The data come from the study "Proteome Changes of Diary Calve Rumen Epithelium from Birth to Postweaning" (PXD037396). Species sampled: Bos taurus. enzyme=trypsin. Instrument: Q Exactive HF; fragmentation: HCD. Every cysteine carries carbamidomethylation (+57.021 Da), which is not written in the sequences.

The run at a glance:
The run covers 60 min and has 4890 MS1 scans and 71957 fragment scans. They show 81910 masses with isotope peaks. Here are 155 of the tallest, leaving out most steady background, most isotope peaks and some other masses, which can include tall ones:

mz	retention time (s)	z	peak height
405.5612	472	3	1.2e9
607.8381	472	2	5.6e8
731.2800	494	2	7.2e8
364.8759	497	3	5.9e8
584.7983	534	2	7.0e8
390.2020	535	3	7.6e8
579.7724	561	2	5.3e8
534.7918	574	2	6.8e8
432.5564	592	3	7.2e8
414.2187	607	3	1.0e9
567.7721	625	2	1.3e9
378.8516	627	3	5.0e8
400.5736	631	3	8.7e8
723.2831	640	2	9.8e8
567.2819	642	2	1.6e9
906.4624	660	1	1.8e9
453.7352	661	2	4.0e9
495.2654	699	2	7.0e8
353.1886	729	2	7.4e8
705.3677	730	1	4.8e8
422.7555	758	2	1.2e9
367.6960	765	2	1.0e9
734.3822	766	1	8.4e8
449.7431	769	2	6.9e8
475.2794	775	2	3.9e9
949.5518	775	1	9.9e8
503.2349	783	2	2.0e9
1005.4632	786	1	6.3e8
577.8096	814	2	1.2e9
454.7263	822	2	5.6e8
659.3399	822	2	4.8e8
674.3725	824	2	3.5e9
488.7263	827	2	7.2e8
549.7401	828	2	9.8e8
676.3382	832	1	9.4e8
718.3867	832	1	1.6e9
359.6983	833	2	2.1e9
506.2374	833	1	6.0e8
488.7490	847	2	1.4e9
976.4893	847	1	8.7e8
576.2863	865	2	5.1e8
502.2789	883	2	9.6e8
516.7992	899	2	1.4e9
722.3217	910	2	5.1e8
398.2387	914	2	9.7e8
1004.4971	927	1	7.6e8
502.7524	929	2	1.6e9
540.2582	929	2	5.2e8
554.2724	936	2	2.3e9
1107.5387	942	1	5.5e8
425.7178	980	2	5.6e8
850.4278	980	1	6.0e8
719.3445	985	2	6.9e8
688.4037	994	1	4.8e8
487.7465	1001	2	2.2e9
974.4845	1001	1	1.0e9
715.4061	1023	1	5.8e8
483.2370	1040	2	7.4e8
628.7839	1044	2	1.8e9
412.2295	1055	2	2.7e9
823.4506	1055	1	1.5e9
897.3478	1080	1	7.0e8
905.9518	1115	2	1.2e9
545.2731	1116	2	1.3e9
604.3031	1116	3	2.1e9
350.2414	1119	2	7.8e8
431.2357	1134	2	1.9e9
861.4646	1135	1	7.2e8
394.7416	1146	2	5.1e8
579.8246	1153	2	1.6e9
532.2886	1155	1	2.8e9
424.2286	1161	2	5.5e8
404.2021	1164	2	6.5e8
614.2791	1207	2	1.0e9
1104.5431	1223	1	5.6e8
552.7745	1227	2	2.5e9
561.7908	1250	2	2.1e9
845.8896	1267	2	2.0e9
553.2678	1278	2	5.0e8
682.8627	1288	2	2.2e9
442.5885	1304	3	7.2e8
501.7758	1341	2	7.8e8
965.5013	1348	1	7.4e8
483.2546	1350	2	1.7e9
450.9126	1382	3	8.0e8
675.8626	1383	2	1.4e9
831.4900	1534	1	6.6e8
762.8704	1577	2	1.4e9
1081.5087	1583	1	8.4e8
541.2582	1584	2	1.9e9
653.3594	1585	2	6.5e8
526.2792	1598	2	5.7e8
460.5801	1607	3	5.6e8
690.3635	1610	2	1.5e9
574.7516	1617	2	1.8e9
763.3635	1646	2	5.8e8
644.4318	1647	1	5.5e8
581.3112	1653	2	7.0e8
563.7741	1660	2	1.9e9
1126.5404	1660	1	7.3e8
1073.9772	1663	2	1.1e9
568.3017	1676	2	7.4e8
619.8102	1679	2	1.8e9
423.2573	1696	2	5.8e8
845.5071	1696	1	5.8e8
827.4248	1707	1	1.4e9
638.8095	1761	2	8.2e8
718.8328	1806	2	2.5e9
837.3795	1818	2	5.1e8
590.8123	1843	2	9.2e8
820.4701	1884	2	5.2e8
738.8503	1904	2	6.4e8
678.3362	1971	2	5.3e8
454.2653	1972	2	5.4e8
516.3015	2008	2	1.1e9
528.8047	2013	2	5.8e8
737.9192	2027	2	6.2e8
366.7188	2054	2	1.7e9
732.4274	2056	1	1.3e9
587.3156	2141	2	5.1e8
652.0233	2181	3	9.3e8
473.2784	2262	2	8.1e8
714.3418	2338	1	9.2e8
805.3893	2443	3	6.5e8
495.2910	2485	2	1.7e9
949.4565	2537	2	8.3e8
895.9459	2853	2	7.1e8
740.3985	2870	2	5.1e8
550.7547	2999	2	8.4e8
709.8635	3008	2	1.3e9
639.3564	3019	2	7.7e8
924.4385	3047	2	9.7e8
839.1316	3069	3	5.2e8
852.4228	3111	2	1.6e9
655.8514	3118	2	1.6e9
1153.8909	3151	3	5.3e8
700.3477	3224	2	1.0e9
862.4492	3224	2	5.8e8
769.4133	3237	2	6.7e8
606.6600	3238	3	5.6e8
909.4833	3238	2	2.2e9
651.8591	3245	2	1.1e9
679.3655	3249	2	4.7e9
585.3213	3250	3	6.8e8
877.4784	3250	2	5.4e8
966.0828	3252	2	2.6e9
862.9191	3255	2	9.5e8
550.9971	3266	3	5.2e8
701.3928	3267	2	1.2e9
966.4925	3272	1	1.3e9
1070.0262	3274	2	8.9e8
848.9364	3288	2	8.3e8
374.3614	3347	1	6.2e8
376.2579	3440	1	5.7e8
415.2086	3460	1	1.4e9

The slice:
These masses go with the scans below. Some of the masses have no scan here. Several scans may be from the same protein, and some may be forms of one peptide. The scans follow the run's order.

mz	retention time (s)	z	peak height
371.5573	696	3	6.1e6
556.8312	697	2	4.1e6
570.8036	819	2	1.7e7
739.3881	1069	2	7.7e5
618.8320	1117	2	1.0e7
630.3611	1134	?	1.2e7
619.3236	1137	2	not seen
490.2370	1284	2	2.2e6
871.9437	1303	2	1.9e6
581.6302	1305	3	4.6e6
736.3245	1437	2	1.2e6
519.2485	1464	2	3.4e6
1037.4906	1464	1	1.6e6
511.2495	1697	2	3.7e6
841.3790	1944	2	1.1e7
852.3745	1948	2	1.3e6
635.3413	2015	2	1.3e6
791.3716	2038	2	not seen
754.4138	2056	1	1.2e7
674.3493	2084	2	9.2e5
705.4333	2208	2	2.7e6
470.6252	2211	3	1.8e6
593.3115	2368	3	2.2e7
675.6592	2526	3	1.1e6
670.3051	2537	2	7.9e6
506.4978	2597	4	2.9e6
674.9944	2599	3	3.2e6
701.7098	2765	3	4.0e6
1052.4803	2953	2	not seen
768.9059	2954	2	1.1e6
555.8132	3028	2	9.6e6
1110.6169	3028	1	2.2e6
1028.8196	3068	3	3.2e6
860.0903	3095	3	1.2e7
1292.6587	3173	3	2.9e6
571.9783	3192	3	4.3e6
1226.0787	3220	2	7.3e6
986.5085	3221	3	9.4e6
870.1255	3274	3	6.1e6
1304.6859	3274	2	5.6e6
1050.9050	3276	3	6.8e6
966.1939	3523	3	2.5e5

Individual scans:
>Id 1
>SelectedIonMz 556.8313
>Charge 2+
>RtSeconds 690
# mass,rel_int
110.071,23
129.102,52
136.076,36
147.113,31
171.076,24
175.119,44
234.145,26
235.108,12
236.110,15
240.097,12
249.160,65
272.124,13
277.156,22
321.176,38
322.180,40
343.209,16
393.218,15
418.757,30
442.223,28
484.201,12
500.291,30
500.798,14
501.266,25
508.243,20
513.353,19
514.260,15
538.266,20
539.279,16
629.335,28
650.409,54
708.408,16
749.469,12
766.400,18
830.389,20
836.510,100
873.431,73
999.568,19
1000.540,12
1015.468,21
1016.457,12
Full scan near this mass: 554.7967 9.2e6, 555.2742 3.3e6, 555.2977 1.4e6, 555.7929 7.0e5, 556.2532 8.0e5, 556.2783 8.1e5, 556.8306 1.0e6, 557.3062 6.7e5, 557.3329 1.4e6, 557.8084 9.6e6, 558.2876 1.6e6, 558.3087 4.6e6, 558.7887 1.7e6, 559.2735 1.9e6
Top candidate: LYSVHRPIK (prob. 99%)
Interpreted peaks: 147.11: y1 +K, 513.35: y4 +RPI, 650.41: y5 +H, 749.47: y6 +V, 836.51: y7 +S, 418.76: y7++, 999.57: y8 +Y, 500.29: y8++, 277.16: b2 +LY, 129.10: y1-H2O, 249.16: a2, 110.07: imm(H), 136.08: imm(Y)

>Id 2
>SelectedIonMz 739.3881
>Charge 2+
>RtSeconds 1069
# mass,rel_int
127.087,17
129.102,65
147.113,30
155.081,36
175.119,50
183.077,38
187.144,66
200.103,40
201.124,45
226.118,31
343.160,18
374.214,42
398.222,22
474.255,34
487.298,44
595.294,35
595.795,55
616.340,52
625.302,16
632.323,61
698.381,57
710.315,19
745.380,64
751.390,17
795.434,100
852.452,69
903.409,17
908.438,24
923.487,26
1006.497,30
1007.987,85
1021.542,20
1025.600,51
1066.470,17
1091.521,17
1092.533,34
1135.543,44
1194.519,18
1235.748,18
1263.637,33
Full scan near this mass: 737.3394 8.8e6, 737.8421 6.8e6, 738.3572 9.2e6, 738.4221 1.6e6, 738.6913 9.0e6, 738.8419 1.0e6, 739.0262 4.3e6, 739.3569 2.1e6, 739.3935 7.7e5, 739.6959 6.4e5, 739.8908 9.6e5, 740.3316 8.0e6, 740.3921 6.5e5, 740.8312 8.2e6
Top candidate: TIKEDSSLSLQEK (prob. 90%)
Interpreted peaks: 147.11: y1 +K, 1006.50: y9, 1135.54: y10 +E, 1263.64: y11 +K, 632.32: y11++, 129.10: y1-H2O, 187.14: a2

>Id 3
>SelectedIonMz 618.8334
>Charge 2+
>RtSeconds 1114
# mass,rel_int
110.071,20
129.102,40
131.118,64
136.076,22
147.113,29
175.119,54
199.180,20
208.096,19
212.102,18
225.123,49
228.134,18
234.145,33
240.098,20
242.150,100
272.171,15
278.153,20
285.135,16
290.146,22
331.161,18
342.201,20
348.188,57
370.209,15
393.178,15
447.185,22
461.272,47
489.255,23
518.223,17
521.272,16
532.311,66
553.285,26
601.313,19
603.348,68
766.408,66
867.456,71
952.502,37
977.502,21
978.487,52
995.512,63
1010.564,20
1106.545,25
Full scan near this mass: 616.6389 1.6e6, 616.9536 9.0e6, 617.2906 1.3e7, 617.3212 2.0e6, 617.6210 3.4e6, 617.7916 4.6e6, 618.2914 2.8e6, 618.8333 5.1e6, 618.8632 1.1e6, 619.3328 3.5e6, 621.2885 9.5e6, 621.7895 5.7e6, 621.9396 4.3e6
Top candidate: LQQTYAALNSK (prob. 99%)
Interpreted peaks: 147.11: y1 +K, 234.15: y2 +S, 348.19: y3 +N, 461.27: y4 +L, 532.31: y5 +A, 603.35: y6 +A, 766.41: y7 +Y, 867.46: y8 +T, 995.51: y9 +Q, 242.15: b2 +LQ, 370.21: b3 +Q, 129.10: y1-H2O, 331.16: y3-NH3, 977.50: y9-H2O, 978.49: y9-NH3, 489.26: y9-H2O++, 1106.55: y10-NH3, 553.29: y10-H2O++, 225.12: b2-NH3, 228.13: LN internal, 393.18: QTY internal, 136.08: imm(Y)

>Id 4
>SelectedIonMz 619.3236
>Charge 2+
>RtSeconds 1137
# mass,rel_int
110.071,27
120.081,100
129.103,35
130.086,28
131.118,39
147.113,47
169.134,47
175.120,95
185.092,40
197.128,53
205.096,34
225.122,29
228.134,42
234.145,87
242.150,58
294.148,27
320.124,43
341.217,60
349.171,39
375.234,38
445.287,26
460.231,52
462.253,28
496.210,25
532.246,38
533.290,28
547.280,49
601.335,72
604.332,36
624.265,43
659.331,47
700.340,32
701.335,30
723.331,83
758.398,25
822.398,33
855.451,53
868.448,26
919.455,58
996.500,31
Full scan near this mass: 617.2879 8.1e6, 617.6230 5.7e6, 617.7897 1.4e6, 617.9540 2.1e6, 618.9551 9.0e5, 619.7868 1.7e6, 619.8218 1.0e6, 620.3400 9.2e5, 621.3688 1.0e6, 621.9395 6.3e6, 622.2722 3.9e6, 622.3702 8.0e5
Relative to scan 3, this peptide measures about 0.98 Da heavier. Shared peaks include that scan's b2, y1 and y2. Shifted by that mass: that scan's y3 to 349.17, y4 to 462.25, y5 to 533.29, y6 to 604.33, y8 to 868.45.
Top candidate: LQQTYAALN[+0.9840]SK (prob. 99%)
Interpreted peaks: 147.11: y1 +K, 234.15: y2 +S, 349.17: y3 +N[+0.9840], 462.25: y4 +L, 533.29: y5 +A, 604.33: y6 +A, 868.45: y8 +TY, 996.50: y9 +Q, 242.15: b2 +LQ, 129.10: y1-H2O, 130.09: y1-NH3, 225.12: b2-NH3

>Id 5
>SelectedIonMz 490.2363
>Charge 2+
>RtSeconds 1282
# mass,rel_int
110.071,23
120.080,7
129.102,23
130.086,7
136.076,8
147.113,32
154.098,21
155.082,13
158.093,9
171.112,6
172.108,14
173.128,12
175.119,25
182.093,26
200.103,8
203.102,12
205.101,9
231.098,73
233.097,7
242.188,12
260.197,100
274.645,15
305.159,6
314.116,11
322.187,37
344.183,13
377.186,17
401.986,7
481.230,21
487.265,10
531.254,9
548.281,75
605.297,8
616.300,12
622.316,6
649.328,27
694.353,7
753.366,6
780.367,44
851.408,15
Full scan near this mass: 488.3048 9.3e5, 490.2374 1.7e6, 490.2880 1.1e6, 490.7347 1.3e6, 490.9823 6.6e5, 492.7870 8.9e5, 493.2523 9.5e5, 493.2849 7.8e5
Top candidate: QAMTPEFR (prob. 99%)
Interpreted peaks: 175.12: y1 +R, 322.19: y2 +F, 548.28: y4 +PE, 274.65: y4++, 649.33: y5 +T, 780.37: y6 +M, 851.41: y7 +A, 200.10: b2 +QA, 158.09: y1-NH3, 305.16: y2-NH3, 531.25: y4-NH3, 182.09: b2-H2O, 314.12: b3-NH3, 172.11: a2, 481.23: parent-H2O++, 205.10: MT-CO internal, 233.10: MT internal, 120.08: imm(F)

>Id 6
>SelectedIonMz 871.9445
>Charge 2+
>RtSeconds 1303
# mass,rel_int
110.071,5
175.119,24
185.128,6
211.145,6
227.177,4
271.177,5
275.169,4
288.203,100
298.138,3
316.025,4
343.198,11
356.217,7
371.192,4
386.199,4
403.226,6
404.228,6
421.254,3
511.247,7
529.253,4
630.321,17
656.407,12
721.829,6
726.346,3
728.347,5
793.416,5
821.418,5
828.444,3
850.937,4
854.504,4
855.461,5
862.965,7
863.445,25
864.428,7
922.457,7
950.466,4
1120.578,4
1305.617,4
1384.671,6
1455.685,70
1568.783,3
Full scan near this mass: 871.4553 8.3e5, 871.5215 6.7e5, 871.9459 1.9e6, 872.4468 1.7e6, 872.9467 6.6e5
Top candidate: ALVHERDEAVYGDLR (prob. 99%)
Interpreted peaks: 175.12: y1 +R, 288.20: y2 +L, 403.23: y3 +D, 793.42: y7, 922.46: y8 +E, 185.13: b2 +AL, 421.25: b4 +VH, 821.42: b7 +ERD, 950.47: b8 +E, 511.25: b9++ +A, 1120.58: b10 +V, 1455.69: b13 +YGD, 728.35: b13++, 1568.78: b14 +L, 271.18: y2-NH3, 386.20: y3-NH3, 1305.62: y11-NH3, 721.83: y12-NH3++, 863.45: parent-NH3++, 110.07: imm(H)

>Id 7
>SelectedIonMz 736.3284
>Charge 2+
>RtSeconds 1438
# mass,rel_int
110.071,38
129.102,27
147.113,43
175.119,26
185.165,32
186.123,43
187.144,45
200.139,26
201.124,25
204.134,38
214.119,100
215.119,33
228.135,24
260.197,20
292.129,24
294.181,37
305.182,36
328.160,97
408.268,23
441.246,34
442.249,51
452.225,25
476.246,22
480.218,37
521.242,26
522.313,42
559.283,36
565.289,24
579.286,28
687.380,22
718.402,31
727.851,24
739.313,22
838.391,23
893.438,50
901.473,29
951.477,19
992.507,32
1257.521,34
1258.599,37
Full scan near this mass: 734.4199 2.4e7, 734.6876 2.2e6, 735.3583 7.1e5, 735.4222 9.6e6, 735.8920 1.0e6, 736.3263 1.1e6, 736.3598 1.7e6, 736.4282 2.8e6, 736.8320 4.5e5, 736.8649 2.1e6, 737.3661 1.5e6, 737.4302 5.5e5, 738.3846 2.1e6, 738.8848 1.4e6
Top candidate: unidentified

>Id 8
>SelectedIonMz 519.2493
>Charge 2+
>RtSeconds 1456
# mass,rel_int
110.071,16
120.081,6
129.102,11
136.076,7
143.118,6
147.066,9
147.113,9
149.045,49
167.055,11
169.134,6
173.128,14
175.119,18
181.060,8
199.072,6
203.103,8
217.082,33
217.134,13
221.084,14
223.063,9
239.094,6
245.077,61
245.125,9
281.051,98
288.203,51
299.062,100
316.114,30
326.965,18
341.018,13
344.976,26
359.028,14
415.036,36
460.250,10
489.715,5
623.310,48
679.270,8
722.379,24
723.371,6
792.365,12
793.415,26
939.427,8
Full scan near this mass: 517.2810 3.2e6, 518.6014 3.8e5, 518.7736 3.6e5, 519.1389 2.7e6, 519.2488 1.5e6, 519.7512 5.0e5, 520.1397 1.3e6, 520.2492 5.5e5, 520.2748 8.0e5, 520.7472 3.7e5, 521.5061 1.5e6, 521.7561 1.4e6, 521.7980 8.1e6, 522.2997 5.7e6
Relative to scan 6, the neutral mass is about 705.39 Da lighter. The peaks in common include that scan's y1, y2 and y7. Shifted by that mass: that scan's b8 to 245.08 (b2 here).
Top candidate: DEAVYGDLR (prob. 99%)
Interpreted peaks: 175.12: y1 +R, 288.20: y2 +L, 460.25: y4 +GD, 623.31: y5 +Y, 722.38: y6 +V, 793.42: y7 +A, 245.08: b2 +DE, 316.11: b3 +A, 217.08: a2, 136.08: imm(Y)

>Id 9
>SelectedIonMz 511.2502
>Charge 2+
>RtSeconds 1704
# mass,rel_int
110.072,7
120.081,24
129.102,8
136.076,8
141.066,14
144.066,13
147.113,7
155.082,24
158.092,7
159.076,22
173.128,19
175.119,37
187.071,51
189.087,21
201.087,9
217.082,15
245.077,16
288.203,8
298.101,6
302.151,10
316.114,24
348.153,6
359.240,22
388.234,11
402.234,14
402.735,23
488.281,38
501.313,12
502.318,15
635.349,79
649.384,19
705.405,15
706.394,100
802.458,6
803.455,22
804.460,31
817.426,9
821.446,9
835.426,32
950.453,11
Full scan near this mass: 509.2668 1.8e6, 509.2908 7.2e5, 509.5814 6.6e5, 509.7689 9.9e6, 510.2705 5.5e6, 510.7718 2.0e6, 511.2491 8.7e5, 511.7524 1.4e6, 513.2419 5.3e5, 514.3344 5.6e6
Top candidate: ADEAFEALR (prob. 99%)
Interpreted peaks: 175.12: y1 +R, 288.20: y2 +L, 359.24: y3 +A, 488.28: y4 +E, 635.35: y5 +F, 706.39: y6 +A, 835.43: y7 +E, 950.45: y8 +D, 187.07: b2 +AD, 316.11: b3 +E, 158.09: y1-NH3, 817.43: y7-H2O, 298.10: b3-H2O, 159.08: a2, 201.09: EA internal, 217.08: DE-CO internal, 245.08: DE internal, 348.15: EAF internal, 120.08: imm(F)

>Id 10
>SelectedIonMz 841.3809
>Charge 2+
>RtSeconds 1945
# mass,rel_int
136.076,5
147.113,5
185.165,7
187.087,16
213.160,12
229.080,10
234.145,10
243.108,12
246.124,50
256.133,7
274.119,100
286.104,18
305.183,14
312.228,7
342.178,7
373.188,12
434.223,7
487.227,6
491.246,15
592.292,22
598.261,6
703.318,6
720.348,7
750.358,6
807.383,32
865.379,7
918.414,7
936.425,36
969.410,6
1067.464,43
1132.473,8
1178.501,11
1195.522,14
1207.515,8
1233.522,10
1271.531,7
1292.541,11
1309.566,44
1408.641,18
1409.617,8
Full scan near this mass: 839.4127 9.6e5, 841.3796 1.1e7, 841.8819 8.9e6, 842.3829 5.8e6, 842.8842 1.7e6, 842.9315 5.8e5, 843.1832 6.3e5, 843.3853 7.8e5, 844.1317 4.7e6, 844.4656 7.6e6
Top candidate: SWVNQMESQTGEASK (prob. 99%)
Interpreted peaks: 147.11: y1 +K, 234.15: y2 +S, 305.18: y3 +A, 434.22: y4 +E, 491.25: y5 +G, 592.29: y6 +T, 720.35: y7 +Q, 807.38: y8 +S, 936.43: y9 +E, 1067.46: y10 +M, 1195.52: y11 +Q, 598.26: y11++, 1309.57: y12 +N, 1408.64: y13 +V, 274.12: b2 +SW, 373.19: b3 +V, 487.23: b4 +N, 703.32: y7-NH3, 918.41: y9-H2O, 1178.50: y11-NH3, 1292.54: y12-NH3, 246.12: a2, 243.11: NQ internal, 342.18: VNQ internal

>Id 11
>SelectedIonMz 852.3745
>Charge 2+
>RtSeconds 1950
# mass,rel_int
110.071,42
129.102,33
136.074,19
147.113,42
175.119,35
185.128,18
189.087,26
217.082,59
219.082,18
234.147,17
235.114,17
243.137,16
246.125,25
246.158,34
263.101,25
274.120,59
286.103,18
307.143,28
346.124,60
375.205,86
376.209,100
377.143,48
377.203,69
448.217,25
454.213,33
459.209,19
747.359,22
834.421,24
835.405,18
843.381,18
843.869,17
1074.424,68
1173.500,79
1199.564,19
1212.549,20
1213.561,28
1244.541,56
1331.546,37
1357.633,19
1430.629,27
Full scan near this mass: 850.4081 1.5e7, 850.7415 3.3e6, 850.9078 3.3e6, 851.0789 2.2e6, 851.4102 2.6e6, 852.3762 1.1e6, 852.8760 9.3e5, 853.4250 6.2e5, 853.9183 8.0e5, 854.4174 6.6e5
Top candidate: SWVNQMESQTGEASK with a sodium ion in place of a proton (+21.982 Da) (unlocalised) (prob. 35%)
Interpreted peaks: 147.11: y1 +K, 234.15: y2 +S, 1331.55: y12, 1430.63: y13 +V, 274.12: b2 +SW, 129.10: y1-H2O, 246.13: a2, 843.87: parent-NH3++

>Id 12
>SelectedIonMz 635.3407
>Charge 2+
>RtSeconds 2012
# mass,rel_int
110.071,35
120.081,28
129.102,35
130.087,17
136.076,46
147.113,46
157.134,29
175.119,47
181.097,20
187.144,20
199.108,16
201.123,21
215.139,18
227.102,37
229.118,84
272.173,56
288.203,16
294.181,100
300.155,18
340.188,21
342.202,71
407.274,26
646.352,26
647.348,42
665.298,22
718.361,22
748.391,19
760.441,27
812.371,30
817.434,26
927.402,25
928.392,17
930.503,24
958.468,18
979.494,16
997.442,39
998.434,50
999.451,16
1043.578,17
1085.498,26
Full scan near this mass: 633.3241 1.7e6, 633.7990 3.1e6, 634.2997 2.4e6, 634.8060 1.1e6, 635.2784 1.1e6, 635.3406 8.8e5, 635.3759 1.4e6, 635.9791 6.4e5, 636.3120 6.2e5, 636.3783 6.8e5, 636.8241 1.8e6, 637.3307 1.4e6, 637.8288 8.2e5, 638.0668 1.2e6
Top candidate: EPLEETVLSPR (prob. 85%)
Interpreted peaks: 175.12: y1 +R, 272.17: y2 +P, 930.50: y8, 1043.58: y9 +L, 227.10: b2 +EP, 340.19: b3 +L, 199.11: a2

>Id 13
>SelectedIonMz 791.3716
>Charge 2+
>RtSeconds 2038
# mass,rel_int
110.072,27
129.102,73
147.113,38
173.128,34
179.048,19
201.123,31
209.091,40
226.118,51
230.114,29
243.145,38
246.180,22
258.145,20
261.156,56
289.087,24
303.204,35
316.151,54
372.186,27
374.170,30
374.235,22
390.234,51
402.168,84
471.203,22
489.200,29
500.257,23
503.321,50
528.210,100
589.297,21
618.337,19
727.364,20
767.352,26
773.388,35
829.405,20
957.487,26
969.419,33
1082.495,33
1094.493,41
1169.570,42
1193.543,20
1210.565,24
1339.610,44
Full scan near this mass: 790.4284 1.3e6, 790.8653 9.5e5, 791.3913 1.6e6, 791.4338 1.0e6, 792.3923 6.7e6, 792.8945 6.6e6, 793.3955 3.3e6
Top candidate: NKEQLSDMMMLNK (prob. 99%)
Interpreted peaks: 147.11: y1 +K, 261.16: y2 +N, 374.24: y3 +L, 767.35: y6 +MMM, 969.42: y8 +SD, 1082.50: y9 +L, 1210.57: y10 +Q, 1339.61: y11 +E, 243.15: b2 +NK, 372.19: b3 +E, 129.10: y1-H2O, 1193.54: y10-NH3, 226.12: b2-NH3, 316.15: LSD internal

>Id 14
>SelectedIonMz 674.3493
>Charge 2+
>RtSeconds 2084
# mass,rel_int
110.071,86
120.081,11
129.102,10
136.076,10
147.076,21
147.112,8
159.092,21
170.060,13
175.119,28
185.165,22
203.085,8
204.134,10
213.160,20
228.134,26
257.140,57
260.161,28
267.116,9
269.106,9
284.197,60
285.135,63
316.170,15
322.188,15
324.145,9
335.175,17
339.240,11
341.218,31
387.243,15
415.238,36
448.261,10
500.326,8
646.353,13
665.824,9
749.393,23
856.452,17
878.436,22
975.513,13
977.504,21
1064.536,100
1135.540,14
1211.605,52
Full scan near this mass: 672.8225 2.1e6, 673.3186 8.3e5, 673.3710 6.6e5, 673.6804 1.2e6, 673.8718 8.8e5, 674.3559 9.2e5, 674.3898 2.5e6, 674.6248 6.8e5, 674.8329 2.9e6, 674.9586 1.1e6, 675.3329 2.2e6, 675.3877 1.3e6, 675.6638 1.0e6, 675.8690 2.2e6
Top candidate: LVCTDIADVSVR (prob. 90%)
Interpreted peaks: 175.12: y1 +R, 646.35: y6, 975.51: y9 +TDI, 1135.54: y10 +C, 213.16: b2 +LV, 856.45: y8-H2O, 185.17: a2

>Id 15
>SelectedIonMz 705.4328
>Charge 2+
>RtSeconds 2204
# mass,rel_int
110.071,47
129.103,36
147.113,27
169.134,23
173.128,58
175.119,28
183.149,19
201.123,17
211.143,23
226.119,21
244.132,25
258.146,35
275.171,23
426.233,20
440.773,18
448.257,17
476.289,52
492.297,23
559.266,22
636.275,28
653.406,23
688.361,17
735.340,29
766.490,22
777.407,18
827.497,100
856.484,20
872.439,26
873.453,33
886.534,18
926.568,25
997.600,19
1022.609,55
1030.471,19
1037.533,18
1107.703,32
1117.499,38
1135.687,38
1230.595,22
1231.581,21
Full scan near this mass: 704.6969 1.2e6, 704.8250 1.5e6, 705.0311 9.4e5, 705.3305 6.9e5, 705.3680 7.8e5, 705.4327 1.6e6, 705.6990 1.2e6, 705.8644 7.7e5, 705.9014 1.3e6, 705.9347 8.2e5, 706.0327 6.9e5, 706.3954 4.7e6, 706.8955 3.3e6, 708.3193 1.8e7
Top candidate: RLAAVAAINAAIQK (prob. 99%)
Interpreted peaks: 147.11: y1 +K, 275.17: y2 +Q, 653.41: b7, 766.49: b8 +I, 440.77: b9++ +N, 476.29: b10++ +A, 1022.61: b11 +A, 1135.69: b12 +I, 129.10: y1-H2O, 258.15: y2-NH3, 1107.70: a12
Looks chimeric with: SLDKDPLLLSGTHVMEGSGR, 3+, precursor 704.70. Ions: 175.12: y1, 201.12: b2, 636.28: y6, 735.34: y7, 1030.47: y10, 1117.50: y11, 1230.60: y12

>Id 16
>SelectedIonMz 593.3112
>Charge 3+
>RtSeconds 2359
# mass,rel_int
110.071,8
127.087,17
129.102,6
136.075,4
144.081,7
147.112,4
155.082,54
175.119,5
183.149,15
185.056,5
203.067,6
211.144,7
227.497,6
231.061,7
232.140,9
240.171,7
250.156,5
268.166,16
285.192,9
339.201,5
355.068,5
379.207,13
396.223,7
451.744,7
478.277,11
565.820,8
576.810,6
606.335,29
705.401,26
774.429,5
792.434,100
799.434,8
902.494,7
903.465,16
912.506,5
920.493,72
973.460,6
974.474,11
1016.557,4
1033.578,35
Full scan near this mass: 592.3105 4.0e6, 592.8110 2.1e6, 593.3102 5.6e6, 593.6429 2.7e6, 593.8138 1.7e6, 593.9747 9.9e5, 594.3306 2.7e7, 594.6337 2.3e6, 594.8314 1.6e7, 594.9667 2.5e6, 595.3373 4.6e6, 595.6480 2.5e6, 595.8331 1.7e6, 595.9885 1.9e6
Top candidate: DDSSKPVHLTAFLGYK (prob. 90%)
Interpreted peaks: 147.11: y1 +K, 799.43: y7, 912.51: y8 +L, 774.43: y14++, 231.06: b2 +DD, 129.10: y1-H2O, 565.82: y10-H2O++, 203.07: a2, 110.07: imm(H), 136.08: imm(Y)

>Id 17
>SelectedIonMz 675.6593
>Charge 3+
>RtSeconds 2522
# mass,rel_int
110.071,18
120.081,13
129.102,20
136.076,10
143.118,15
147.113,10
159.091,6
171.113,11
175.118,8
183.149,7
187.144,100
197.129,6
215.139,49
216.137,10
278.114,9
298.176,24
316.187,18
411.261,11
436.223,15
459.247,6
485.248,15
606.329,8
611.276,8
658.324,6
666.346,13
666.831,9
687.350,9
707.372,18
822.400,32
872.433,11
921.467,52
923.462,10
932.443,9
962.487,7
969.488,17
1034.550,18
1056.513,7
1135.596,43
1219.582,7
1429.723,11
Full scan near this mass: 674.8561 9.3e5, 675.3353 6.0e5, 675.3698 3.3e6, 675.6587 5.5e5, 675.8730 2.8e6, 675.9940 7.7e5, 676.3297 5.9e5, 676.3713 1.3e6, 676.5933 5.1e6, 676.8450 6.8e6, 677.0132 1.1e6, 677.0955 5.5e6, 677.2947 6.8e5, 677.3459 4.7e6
Top candidate: AVMEQFHHLPMSFHWK (prob. 60%)
Interpreted peaks: 147.11: y1 +K, 932.44: y7, 171.11: b2 +AV, 129.10: y1-H2O, 143.12: a2, 110.07: imm(H), 120.08: imm(F), 159.09: imm(W)
Looks chimeric with: TLTIVDTGIGMTK, 2+, precursor 675.37. Ions: 215.14: b2, 316.19: b3, 436.22: y4, 606.33: y6, 707.37: y7, 822.40: y8, 921.47: y9, 1034.55: y10, 1135.60: y11

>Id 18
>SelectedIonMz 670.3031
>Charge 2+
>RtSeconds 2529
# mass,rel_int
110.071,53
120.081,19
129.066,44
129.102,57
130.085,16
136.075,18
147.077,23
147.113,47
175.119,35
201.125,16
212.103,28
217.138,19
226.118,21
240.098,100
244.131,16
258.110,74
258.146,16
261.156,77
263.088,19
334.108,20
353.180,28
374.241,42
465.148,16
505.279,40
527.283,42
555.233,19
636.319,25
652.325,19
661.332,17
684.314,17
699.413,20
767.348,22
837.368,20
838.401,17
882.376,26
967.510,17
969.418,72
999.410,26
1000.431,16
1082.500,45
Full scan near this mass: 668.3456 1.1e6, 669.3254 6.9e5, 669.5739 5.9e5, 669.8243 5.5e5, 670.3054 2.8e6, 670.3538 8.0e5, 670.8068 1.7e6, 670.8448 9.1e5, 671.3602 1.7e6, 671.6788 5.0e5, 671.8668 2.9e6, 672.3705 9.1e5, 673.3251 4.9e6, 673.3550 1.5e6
Compared with scan 13, this peptide measures about 242.14 Da lighter. The peaks in common include that scan's y1, y2, y3, y6, y8 and y9.
Top candidate: EQLSDMMMLNK (prob. 99%)
Interpreted peaks: 147.11: y1 +K, 261.16: y2 +N, 374.24: y3 +L, 505.28: y4 +M, 636.32: y5 +M, 767.35: y6 +M, 882.38: y7 +D, 969.42: y8 +S, 1082.50: y9 +L, 258.11: b2 +EQ, 129.10: y1-H2O, 130.09: y1-NH3, 244.13: y2-NH3, 240.10: b2-H2O, 353.18: b3-H2O, 555.23: b5-H2O, 201.13: LS internal, 263.09: MM internal, 334.11: SDM internal, 465.15: SDMM internal

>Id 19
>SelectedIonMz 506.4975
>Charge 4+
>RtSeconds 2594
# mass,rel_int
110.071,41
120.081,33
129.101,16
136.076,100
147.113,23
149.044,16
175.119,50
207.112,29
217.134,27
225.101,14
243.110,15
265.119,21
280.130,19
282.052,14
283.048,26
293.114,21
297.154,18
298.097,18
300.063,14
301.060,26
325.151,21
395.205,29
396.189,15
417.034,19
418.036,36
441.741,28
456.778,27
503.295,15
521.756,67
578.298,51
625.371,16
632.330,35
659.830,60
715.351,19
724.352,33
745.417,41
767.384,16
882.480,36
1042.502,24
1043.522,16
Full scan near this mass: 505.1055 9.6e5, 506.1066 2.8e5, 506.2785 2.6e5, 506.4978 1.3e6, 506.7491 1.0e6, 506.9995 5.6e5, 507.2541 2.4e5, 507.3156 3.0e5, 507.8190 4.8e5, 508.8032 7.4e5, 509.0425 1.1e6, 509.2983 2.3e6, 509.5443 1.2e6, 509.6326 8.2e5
Top candidate: QNVAYEYLCHLEEAKR (prob. 99%)
Interpreted peaks: 175.12: y1 +R, 503.30: y4 +EAK, 632.33: y5 +E, 745.42: y6 +L, 882.48: y7 +H, 441.74: y7++, 1042.50: y8 +C, 521.76: y8++, 578.30: y9++ +L, 659.83: y10++ +Y, 724.35: y11++ +E, 243.11: b2 +QN, 715.35: y11-H2O++, 225.10: b2-H2O, 325.15: b3-NH3, 395.21: b4-H2O, 396.19: b4-NH3, 265.12: YE-CO internal, 293.11: YE internal, 298.10: CH internal, 110.07: imm(H), 136.08: imm(Y)

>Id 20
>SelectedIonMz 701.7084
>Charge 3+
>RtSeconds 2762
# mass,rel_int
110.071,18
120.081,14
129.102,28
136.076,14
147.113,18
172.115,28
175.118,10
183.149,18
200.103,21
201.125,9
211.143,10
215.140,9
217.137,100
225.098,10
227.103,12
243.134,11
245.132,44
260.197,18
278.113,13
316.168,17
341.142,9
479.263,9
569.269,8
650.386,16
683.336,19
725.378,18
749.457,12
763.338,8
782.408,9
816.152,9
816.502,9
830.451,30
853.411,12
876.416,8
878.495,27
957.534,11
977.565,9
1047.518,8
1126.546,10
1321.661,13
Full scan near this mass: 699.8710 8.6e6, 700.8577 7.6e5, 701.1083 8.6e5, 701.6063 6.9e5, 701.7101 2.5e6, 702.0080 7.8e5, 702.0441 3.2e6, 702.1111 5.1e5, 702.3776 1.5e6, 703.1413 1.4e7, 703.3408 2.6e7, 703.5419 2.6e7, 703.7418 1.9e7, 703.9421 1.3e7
Top candidate: MLAQPLKDNDVEVYNIIK (prob. 99%)
Interpreted peaks: 147.11: y1 +K, 260.20: y2 +I, 650.39: y5 +YNI, 749.46: y6 +V, 878.50: y7 +E, 977.57: y8 +V, 1321.66: y11 +DND, 725.38: y12++ +K, 830.45: y14++ +PL, 245.13: b2 +ML, 316.17: b3 +A, 1126.55: b10, 129.10: y1-H2O, 217.14: a2, 183.15: PL-CO internal, 200.10: AQ internal, 211.14: PL internal, 278.11: YN internal, 683.34: PLKDND internal, 136.08: imm(Y)

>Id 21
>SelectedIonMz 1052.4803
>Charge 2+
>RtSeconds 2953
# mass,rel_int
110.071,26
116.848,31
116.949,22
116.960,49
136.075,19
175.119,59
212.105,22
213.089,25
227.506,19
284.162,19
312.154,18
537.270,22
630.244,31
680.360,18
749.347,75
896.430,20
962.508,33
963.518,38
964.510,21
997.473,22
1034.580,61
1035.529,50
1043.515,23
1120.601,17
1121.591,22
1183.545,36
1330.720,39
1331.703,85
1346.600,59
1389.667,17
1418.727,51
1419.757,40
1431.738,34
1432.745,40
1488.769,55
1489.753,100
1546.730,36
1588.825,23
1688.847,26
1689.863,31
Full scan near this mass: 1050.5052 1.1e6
Top candidate: GDGTGGISIYGETFPDENFK (prob. 90%)
Interpreted peaks: 537.27: y4, 749.35: y6 +PD, 896.43: y7 +F, 997.47: y8 +T, 1183.55: y10 +GE, 1346.60: y11 +Y, 1546.73: y13 +SI, 136.08: imm(Y)

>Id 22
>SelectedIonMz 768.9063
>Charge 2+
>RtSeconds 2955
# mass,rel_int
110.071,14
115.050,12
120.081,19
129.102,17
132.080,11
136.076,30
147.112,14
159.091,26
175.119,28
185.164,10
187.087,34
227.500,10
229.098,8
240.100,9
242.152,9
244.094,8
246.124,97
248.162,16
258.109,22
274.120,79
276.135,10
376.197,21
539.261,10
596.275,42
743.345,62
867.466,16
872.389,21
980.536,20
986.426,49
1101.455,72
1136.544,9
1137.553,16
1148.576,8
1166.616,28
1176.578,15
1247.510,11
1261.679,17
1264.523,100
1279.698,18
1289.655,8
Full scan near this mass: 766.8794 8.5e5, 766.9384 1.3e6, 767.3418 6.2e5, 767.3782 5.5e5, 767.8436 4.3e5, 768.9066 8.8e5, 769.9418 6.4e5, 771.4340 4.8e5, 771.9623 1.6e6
Top candidate: EQLWLANEGLITK + a sodium ion in place of a proton (+21.982 Da) (site open) (prob. 90%)
Interpreted peaks: 147.11: y1 +K, 248.16: y2 +T, 867.47: y8, 980.54: y9 +L, 1166.62: y10 +W, 1279.70: y11 +L, 258.11: b2 +EQ, 1176.58: b10, 1289.66: b11 +I, 129.10: y1-H2O, 1261.68: y11-H2O, 240.10: b2-H2O, 539.26: b4-H2O, 1148.58: a10, 159.09: imm(W)

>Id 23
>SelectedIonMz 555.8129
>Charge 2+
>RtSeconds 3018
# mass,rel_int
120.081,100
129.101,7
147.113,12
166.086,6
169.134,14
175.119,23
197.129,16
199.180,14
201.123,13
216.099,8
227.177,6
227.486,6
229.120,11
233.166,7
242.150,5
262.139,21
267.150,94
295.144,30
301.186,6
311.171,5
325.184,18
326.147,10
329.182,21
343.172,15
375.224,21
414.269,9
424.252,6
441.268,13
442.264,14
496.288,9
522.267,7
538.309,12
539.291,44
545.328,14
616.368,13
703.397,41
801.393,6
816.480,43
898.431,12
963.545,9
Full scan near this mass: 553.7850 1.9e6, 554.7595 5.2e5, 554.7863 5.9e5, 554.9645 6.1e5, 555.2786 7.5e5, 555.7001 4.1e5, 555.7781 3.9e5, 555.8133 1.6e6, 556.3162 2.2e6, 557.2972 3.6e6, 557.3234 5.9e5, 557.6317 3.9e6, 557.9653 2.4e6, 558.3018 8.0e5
Top candidate: FFLSAGLIDK (prob. 99%)
Interpreted peaks: 147.11: y1 +K, 262.14: y2 +D, 375.22: y3 +I, 545.33: y5 +GL, 616.37: y6 +A, 703.40: y7 +S, 816.48: y8 +L, 963.55: y9 +F, 295.14: b2 +FF, 129.10: y1-H2O, 267.15: a2, 199.18: LI-CO internal, 201.12: LS internal, 216.10: SAG internal, 227.18: LI internal, 229.12: ID internal, 242.15: AGL internal, 329.18: LSAG internal, 120.08: imm(F)

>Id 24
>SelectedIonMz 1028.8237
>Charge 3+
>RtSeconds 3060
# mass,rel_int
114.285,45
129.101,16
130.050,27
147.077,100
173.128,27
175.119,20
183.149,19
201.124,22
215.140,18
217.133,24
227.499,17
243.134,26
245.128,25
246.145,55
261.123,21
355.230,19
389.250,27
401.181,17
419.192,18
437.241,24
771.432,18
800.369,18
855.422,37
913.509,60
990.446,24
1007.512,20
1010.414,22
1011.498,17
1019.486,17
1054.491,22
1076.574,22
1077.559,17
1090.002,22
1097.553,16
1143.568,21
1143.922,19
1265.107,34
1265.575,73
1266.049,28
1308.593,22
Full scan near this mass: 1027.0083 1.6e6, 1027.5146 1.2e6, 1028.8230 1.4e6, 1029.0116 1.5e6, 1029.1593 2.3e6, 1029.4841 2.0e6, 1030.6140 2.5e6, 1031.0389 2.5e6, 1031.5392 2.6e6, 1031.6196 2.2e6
Top candidate: IEPFSSPPELPDVMKPQDSGSSANEQAVQ (prob. 60%)
Interpreted peaks: 147.08: y1 +Q, 246.15: y2 +V, 990.45: y10, 243.13: b2 +IE, 855.42: b8, 1097.55: b10 +EL, 130.05: y1-NH3, 215.14: a2, 419.19: PFSS internal, 437.24: PPEL internal

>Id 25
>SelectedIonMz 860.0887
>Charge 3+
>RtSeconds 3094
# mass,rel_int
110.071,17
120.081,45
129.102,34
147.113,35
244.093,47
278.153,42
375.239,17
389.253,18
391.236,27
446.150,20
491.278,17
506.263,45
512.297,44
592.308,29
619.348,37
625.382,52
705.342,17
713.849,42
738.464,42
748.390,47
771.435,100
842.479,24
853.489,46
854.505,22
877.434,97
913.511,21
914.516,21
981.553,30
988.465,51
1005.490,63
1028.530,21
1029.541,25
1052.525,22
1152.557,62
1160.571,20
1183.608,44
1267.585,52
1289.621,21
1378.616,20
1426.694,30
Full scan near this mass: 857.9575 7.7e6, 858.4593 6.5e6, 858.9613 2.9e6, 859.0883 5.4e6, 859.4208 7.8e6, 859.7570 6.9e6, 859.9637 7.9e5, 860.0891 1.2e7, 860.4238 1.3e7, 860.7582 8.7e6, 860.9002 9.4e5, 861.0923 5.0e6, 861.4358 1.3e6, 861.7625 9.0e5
Top candidate: KFVHLLDQSDQDFQEELDLMK (prob. 99%)
Interpreted peaks: 147.11: y1 +K, 278.15: y2 +M, 391.24: y3 +L, 506.26: y4 +D, 619.35: y5 +L, 748.39: y6 +E, 877.43: y7 +E, 1005.49: y8 +Q, 1152.56: y9 +F, 1267.59: y10 +D, 375.24: b3 +KFV, 512.30: b4 +H, 625.38: b5 +L, 738.46: b6 +L, 853.49: b7 +D, 981.55: b8 +Q, 491.28: b8++, 1183.61: b10 +SD, 592.31: b10++, 1426.69: b12 +QD, 713.85: b12++, 129.10: y1-H2O, 988.47: y8-NH3, 1378.62: y11-NH3, 705.34: b12-NH3++, 1289.62: parent++, 244.09: DQ internal, 446.15: DQSD internal, 110.07: imm(H), 120.08: imm(F)
Looks chimeric with: EFSNQLAGQVNVEMDAAPAVDLTR, 3+, precursor 859.09. Ions: 389.25: y3, 771.44: y7, 913.51: y9, 1028.53: y10

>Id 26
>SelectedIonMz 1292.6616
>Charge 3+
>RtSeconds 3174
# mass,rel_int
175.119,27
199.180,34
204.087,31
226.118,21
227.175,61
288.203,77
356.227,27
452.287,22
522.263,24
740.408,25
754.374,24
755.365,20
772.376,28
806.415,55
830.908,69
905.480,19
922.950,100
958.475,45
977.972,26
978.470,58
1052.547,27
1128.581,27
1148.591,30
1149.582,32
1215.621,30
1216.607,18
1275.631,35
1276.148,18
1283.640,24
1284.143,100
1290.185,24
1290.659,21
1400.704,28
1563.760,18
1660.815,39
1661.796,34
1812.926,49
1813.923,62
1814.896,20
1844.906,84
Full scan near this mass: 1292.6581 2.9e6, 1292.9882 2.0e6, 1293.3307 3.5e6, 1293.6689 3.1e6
Top candidate: LLLEGQGESGGGSLGPQPLLQPSPYGQSGISMSHLDLR (prob. 90%)
Interpreted peaks: 175.12: y1 +R, 288.20: y2 +L, 740.41: y6, 958.48: y8 +SM, 1128.58: y10 +GI, 1215.62: y11 +S, 1400.70: y13 +GQ, 1563.76: y14 +Y, 1660.82: y15 +P, 830.91: y15++, 1844.91: y17 +PS, 922.95: y17++, 1148.59: y21++, 227.18: b2 +LL, 977.97: y18-H2O++, 978.47: y18-NH3++, 199.18: a2, 226.12: PQ internal, 452.29: QPLL internal

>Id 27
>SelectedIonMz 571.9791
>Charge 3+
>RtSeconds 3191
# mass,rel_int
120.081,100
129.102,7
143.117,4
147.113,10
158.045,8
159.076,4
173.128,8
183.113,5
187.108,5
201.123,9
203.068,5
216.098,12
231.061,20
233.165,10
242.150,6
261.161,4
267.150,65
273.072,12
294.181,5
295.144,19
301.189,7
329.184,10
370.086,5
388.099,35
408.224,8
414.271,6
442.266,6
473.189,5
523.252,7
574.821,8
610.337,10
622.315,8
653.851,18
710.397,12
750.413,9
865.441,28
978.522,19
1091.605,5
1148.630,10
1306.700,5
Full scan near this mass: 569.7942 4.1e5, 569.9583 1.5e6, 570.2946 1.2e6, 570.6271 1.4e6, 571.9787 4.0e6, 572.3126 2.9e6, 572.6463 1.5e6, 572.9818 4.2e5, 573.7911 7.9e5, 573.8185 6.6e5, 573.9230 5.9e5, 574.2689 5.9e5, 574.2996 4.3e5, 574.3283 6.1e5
Relative to scan 23, the neutral mass is about 603.30 Da heavier. Recurring here: scan 23's b2 and y1. Shifted by that mass: that scan's y2 to 865.44 (y7 here), y3 to 978.52 (y8 here), y5 to 1148.63 (y10 here).
Top candidate: FFLSAGLIDKVDNFK (prob. 99%)
Interpreted peaks: 147.11: y1 +K, 294.18: y2 +F, 523.25: y4 +DN, 622.32: y5 +V, 750.41: y6 +K, 865.44: y7 +D, 978.52: y8 +I, 1091.61: y9 +L, 1148.63: y10 +G, 574.82: y10++, 610.34: y11++ +A, 710.40: y13++ +LS, 295.14: b2 +FF, 408.22: b3 +L, 1306.70: b12, 653.85: b12++, 129.10: y1-H2O, 267.15: a2, 159.08: SA internal, 173.13: LS-CO internal, 183.11: LS-H2O internal, 201.12: LS internal, 216.10: SAG internal, 233.17: FL-CO internal, 242.15: AGL internal, 261.16: FL internal, 329.18: LSAG internal, 120.08: imm(F)

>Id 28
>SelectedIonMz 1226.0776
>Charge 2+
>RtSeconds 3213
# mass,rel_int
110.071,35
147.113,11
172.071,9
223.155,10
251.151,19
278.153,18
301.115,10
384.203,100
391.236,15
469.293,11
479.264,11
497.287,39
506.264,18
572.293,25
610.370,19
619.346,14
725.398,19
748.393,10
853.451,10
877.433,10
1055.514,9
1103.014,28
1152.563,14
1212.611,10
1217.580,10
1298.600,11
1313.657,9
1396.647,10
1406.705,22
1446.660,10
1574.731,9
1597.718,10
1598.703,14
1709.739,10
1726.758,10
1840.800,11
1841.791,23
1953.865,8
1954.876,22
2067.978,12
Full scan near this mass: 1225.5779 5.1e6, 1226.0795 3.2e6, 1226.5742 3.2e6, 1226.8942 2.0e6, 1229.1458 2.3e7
Compared with scan 25, the neutral mass is about 127.10 Da lighter. Shared peaks include that scan's y1, y2, y3, y4, y5, y6, y7 and y9.
Top candidate: FVHLLDQSDQ[+0.9840]DFQEELDLMK (prob. 85%); else FVHLLDQSDQDFQEELDLMK picked at isotope +1 (prob. 5%); else FVHLLDQSDQDFQ[+0.9840]EELDLMK (prob. 5%)
Interpreted peaks (first sequence): 147.11: y1 +K, 278.15: y2 +M, 391.24: y3 +L, 506.26: y4 +D, 619.35: y5 +L, 748.39: y6 +E, 877.43: y7 +E, 1152.56: y9 +FQ, 1396.65: y11 +Q[+0.9840]D, 1598.70: y13 +SD, 1726.76: y14 +Q, 1841.79: y15 +D, 1954.88: y16 +L, 2067.98: y17 +L, 1103.01: y18++ +H, 384.20: b3 +FVH, 497.29: b4 +L, 610.37: b5 +L, 725.40: b6 +D, 853.45: b7 +Q, 1055.51: b9 +SD, 1446.66: b12 +Q[+0.9840]DF, 1574.73: b13 +Q, 1709.74: y14-NH3, 469.29: a4, 1217.58: parent-NH3++, 223.16: HL-CO internal, 251.15: HL internal, 479.26: HLLD internal, 110.07: imm(H)

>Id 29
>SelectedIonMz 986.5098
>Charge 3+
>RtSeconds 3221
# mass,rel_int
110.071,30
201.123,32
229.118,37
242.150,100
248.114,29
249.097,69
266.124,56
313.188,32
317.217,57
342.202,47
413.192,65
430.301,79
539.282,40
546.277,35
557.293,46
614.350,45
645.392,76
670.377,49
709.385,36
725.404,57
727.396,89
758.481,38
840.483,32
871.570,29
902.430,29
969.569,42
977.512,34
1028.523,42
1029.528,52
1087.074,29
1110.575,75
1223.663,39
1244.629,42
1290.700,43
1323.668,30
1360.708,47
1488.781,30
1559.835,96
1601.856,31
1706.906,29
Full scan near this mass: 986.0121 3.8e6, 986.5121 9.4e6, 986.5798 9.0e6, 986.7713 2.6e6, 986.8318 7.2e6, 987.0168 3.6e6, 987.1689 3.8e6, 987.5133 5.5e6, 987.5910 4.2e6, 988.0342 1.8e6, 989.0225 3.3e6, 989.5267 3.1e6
Top candidate: LQASAGEQGEGNTILQHISTLETIYQR (prob. 90%)
Interpreted peaks: 1110.58: y9, 1223.66: y10 +I, 1360.71: y11 +H, 1488.78: y12 +Q, 1601.86: y13 +L, 1087.07: y19++, 242.15: b2 +LQ, 313.19: b3 +A, 110.07: imm(H)

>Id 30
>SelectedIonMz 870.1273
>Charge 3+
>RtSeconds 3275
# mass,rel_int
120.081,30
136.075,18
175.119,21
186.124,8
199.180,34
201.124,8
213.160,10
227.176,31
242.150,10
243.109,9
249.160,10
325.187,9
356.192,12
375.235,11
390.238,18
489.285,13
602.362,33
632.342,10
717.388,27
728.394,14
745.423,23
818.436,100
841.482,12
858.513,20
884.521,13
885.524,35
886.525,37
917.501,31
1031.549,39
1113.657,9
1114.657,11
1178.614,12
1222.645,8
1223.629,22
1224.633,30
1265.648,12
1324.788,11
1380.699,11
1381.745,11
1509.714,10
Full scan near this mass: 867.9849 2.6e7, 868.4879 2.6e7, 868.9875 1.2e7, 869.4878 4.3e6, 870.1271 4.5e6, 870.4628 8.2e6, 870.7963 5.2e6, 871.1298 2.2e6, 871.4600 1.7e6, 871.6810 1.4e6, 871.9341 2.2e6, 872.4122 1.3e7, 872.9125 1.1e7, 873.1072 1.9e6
Top candidate: IIYLNQLLQEDSFNVTDLNSLR (prob. 99%)
Interpreted peaks: 175.12: y1 +R, 375.24: y3 +SL, 602.36: y5 +LN, 717.39: y6 +D, 818.44: y7 +T, 917.50: y8 +V, 1031.55: y9 +N, 1178.61: y10 +F, 1265.65: y11 +S, 1509.71: y13 +ED, 227.18: b2 +II, 390.24: b3 +Y, 745.42: b6 +LNQ, 858.51: b7 +L, 728.39: b6-NH3, 841.48: b7-NH3, 199.18: a2, 201.12: VT internal, 242.15: QL internal, 243.11: NQ internal, 356.19: LNQ internal, 120.08: imm(F), 136.08: imm(Y)

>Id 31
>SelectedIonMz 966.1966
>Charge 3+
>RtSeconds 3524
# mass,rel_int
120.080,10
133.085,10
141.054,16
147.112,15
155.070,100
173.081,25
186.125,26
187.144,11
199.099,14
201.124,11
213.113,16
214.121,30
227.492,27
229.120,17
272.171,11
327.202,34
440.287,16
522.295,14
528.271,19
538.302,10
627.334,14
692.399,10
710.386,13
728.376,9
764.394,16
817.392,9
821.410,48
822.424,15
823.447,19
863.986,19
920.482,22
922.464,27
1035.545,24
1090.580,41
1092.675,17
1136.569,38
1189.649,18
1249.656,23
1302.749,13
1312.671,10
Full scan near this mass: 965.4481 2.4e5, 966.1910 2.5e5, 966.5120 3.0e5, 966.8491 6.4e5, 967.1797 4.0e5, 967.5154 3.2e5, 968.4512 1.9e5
Top candidate: EVVEAVTIVETPPMVIVGIVGYVETPR (prob. 90%)
Interpreted peaks: 272.17: y2 +PR, 764.39: y6, 821.41: y7 +G, 920.48: y8 +V, 1090.58: y10 +GI, 1189.65: y11 +V, 1302.75: y12 +I, 863.99: y16++, 229.12: b2 +EV, 528.27: b5 +VEA, 627.33: b6 +V, 728.38: b7 +T, 692.40: y13-H2O++, 710.39: b7-H2O, 823.45: b8-H2O, 1249.66: b12-H2O, 201.12: a2, 327.20: GIVG internal, 538.30: PPMVI internal

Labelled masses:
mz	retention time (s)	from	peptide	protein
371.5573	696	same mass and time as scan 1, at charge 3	LYSVHRPIK	MFAP5
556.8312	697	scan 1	LYSVHRPIK	MFAP5
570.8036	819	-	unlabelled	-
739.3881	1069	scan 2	TIKEDSSLSLQEK	IQGAP1
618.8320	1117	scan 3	LQQTYAALNSK	IQGAP1
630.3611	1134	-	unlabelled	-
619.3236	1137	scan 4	LQQTYAALN[+0.9840]SK	IQGAP1
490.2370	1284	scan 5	QAMTPEFR	SHMT1
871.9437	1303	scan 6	ALVHERDEAVYGDLR	PSME2
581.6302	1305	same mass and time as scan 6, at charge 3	ALVHERDEAVYGDLR	PSME2
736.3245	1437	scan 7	unlabelled	-
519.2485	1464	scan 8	DEAVYGDLR	PSME2
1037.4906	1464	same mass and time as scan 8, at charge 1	DEAVYGDLR	PSME2
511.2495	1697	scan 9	ADEAFEALR	TCEB2
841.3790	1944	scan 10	SWVNQMESQTGEASK	IQGAP1
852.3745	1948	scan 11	SWVNQMESQTGEASK with a sodium ion in place of a proton (+21.982 Da); the site is not settled (only a guess)	IQGAP1, if the peptide is right
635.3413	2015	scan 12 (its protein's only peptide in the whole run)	EPLEETVLSPR	POLR1G (rests on one peptide)
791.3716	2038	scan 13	NKEQLSDMMMLNK	IQGAP1
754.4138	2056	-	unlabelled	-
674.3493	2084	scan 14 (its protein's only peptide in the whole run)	LVCTDIADVSVR	RNMT (rests on one peptide)
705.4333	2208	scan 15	RLAAVAAINAAIQK	IQGAP1
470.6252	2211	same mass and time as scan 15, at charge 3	RLAAVAAINAAIQK	IQGAP1
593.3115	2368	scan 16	DDSSKPVHLTAFLGYK	RPL3
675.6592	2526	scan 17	AVMEQFHHLPMSFHWK (uncertain)	STAT6, if the peptide is right
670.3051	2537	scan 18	EQLSDMMMLNK	IQGAP1
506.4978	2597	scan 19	QNVAYEYLCHLEEAKR	IQGAP1
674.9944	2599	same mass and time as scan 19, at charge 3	QNVAYEYLCHLEEAKR	IQGAP1
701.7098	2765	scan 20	MLAQPLKDNDVEVYNIIK	SHMT1
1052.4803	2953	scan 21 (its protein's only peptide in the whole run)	GDGTGGISIYGETFPDENFK	PPIC (rests on one peptide)
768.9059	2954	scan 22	EQLWLANEGLITK plus a sodium ion in place of a proton (+21.982 Da), site not determined	IQGAP1
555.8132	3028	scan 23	FFLSAGLIDK	TMEM43
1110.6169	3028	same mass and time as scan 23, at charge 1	FFLSAGLIDK	TMEM43
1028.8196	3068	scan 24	IEPFSSPPELPDVMKPQDSGSSANEQAVQ (uncertain)	TCEB2, if the peptide is right
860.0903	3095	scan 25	KFVHLLDQSDQDFQEELDLMK	IQGAP1
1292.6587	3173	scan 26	LLLEGQGESGGGSLGPQPLLQPSPYGQSGISMSHLDLR	STAT6
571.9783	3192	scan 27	FFLSAGLIDKVDNFK	TMEM43
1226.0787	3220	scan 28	FVHLLDQSDQ[+0.9840]DFQEELDLMK (modification uncertain)	IQGAP1
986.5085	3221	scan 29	LQASAGEQGEGNTILQHISTLETIYQR	STAT6
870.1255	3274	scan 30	IIYLNQLLQEDSFNVTDLNSLR	PSME2
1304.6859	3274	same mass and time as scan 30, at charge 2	IIYLNQLLQEDSFNVTDLNSLR	PSME2
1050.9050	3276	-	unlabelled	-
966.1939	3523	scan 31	EVVEAVTIVETPPMVIVGIVGYVETPR	RPL3

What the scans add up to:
- Scans 2, 3, 4, 10, 13, 15, 18, 19, 22, 25 and 28: 10 peptides of Ras GTPase-activating-like protein IQGAP1 (IQGAP1, A0A3Q1MIB0). These scans cover residues 37-52, 388-401, 739-751, 871-891, 941-953, 1097-1111, 1443-1455 and 1506-1516 of its 1657 residues. Scan 11 may belong here too.
- Scans 5 and 20: 2 peptides of Serine hydroxymethyltransferase, cytosolic (SHMT1, Q5E9P9). These scans cover residues 21-38 and 318-325 of its 484 residues.
- Scans 6, 8 and 30: 3 peptides of Proteasome activator complex subunit 2 (PSME2, Q5E9G3). These scans cover residues 40-61 and 189-203 of its 239 residues.
- Scans 16 and 31: 2 peptides of Large ribosomal subunit protein uL3 (RPL3, P39872). These scans cover residues 35-50 and 71-97 of its 403 residues.
- Scans 23 and 27: 2 peptides of TMEM43 protein (TMEM43, A6QQR5). These scans cover residues 190-204 of its 400 residues.
- Scans 26 and 29: 2 peptides of Signal transducer and activator of transcription (STAT6, F1MGJ4). These scans cover residues 64-90 and 805-842 of its 847 residues. Scan 17 may belong here too.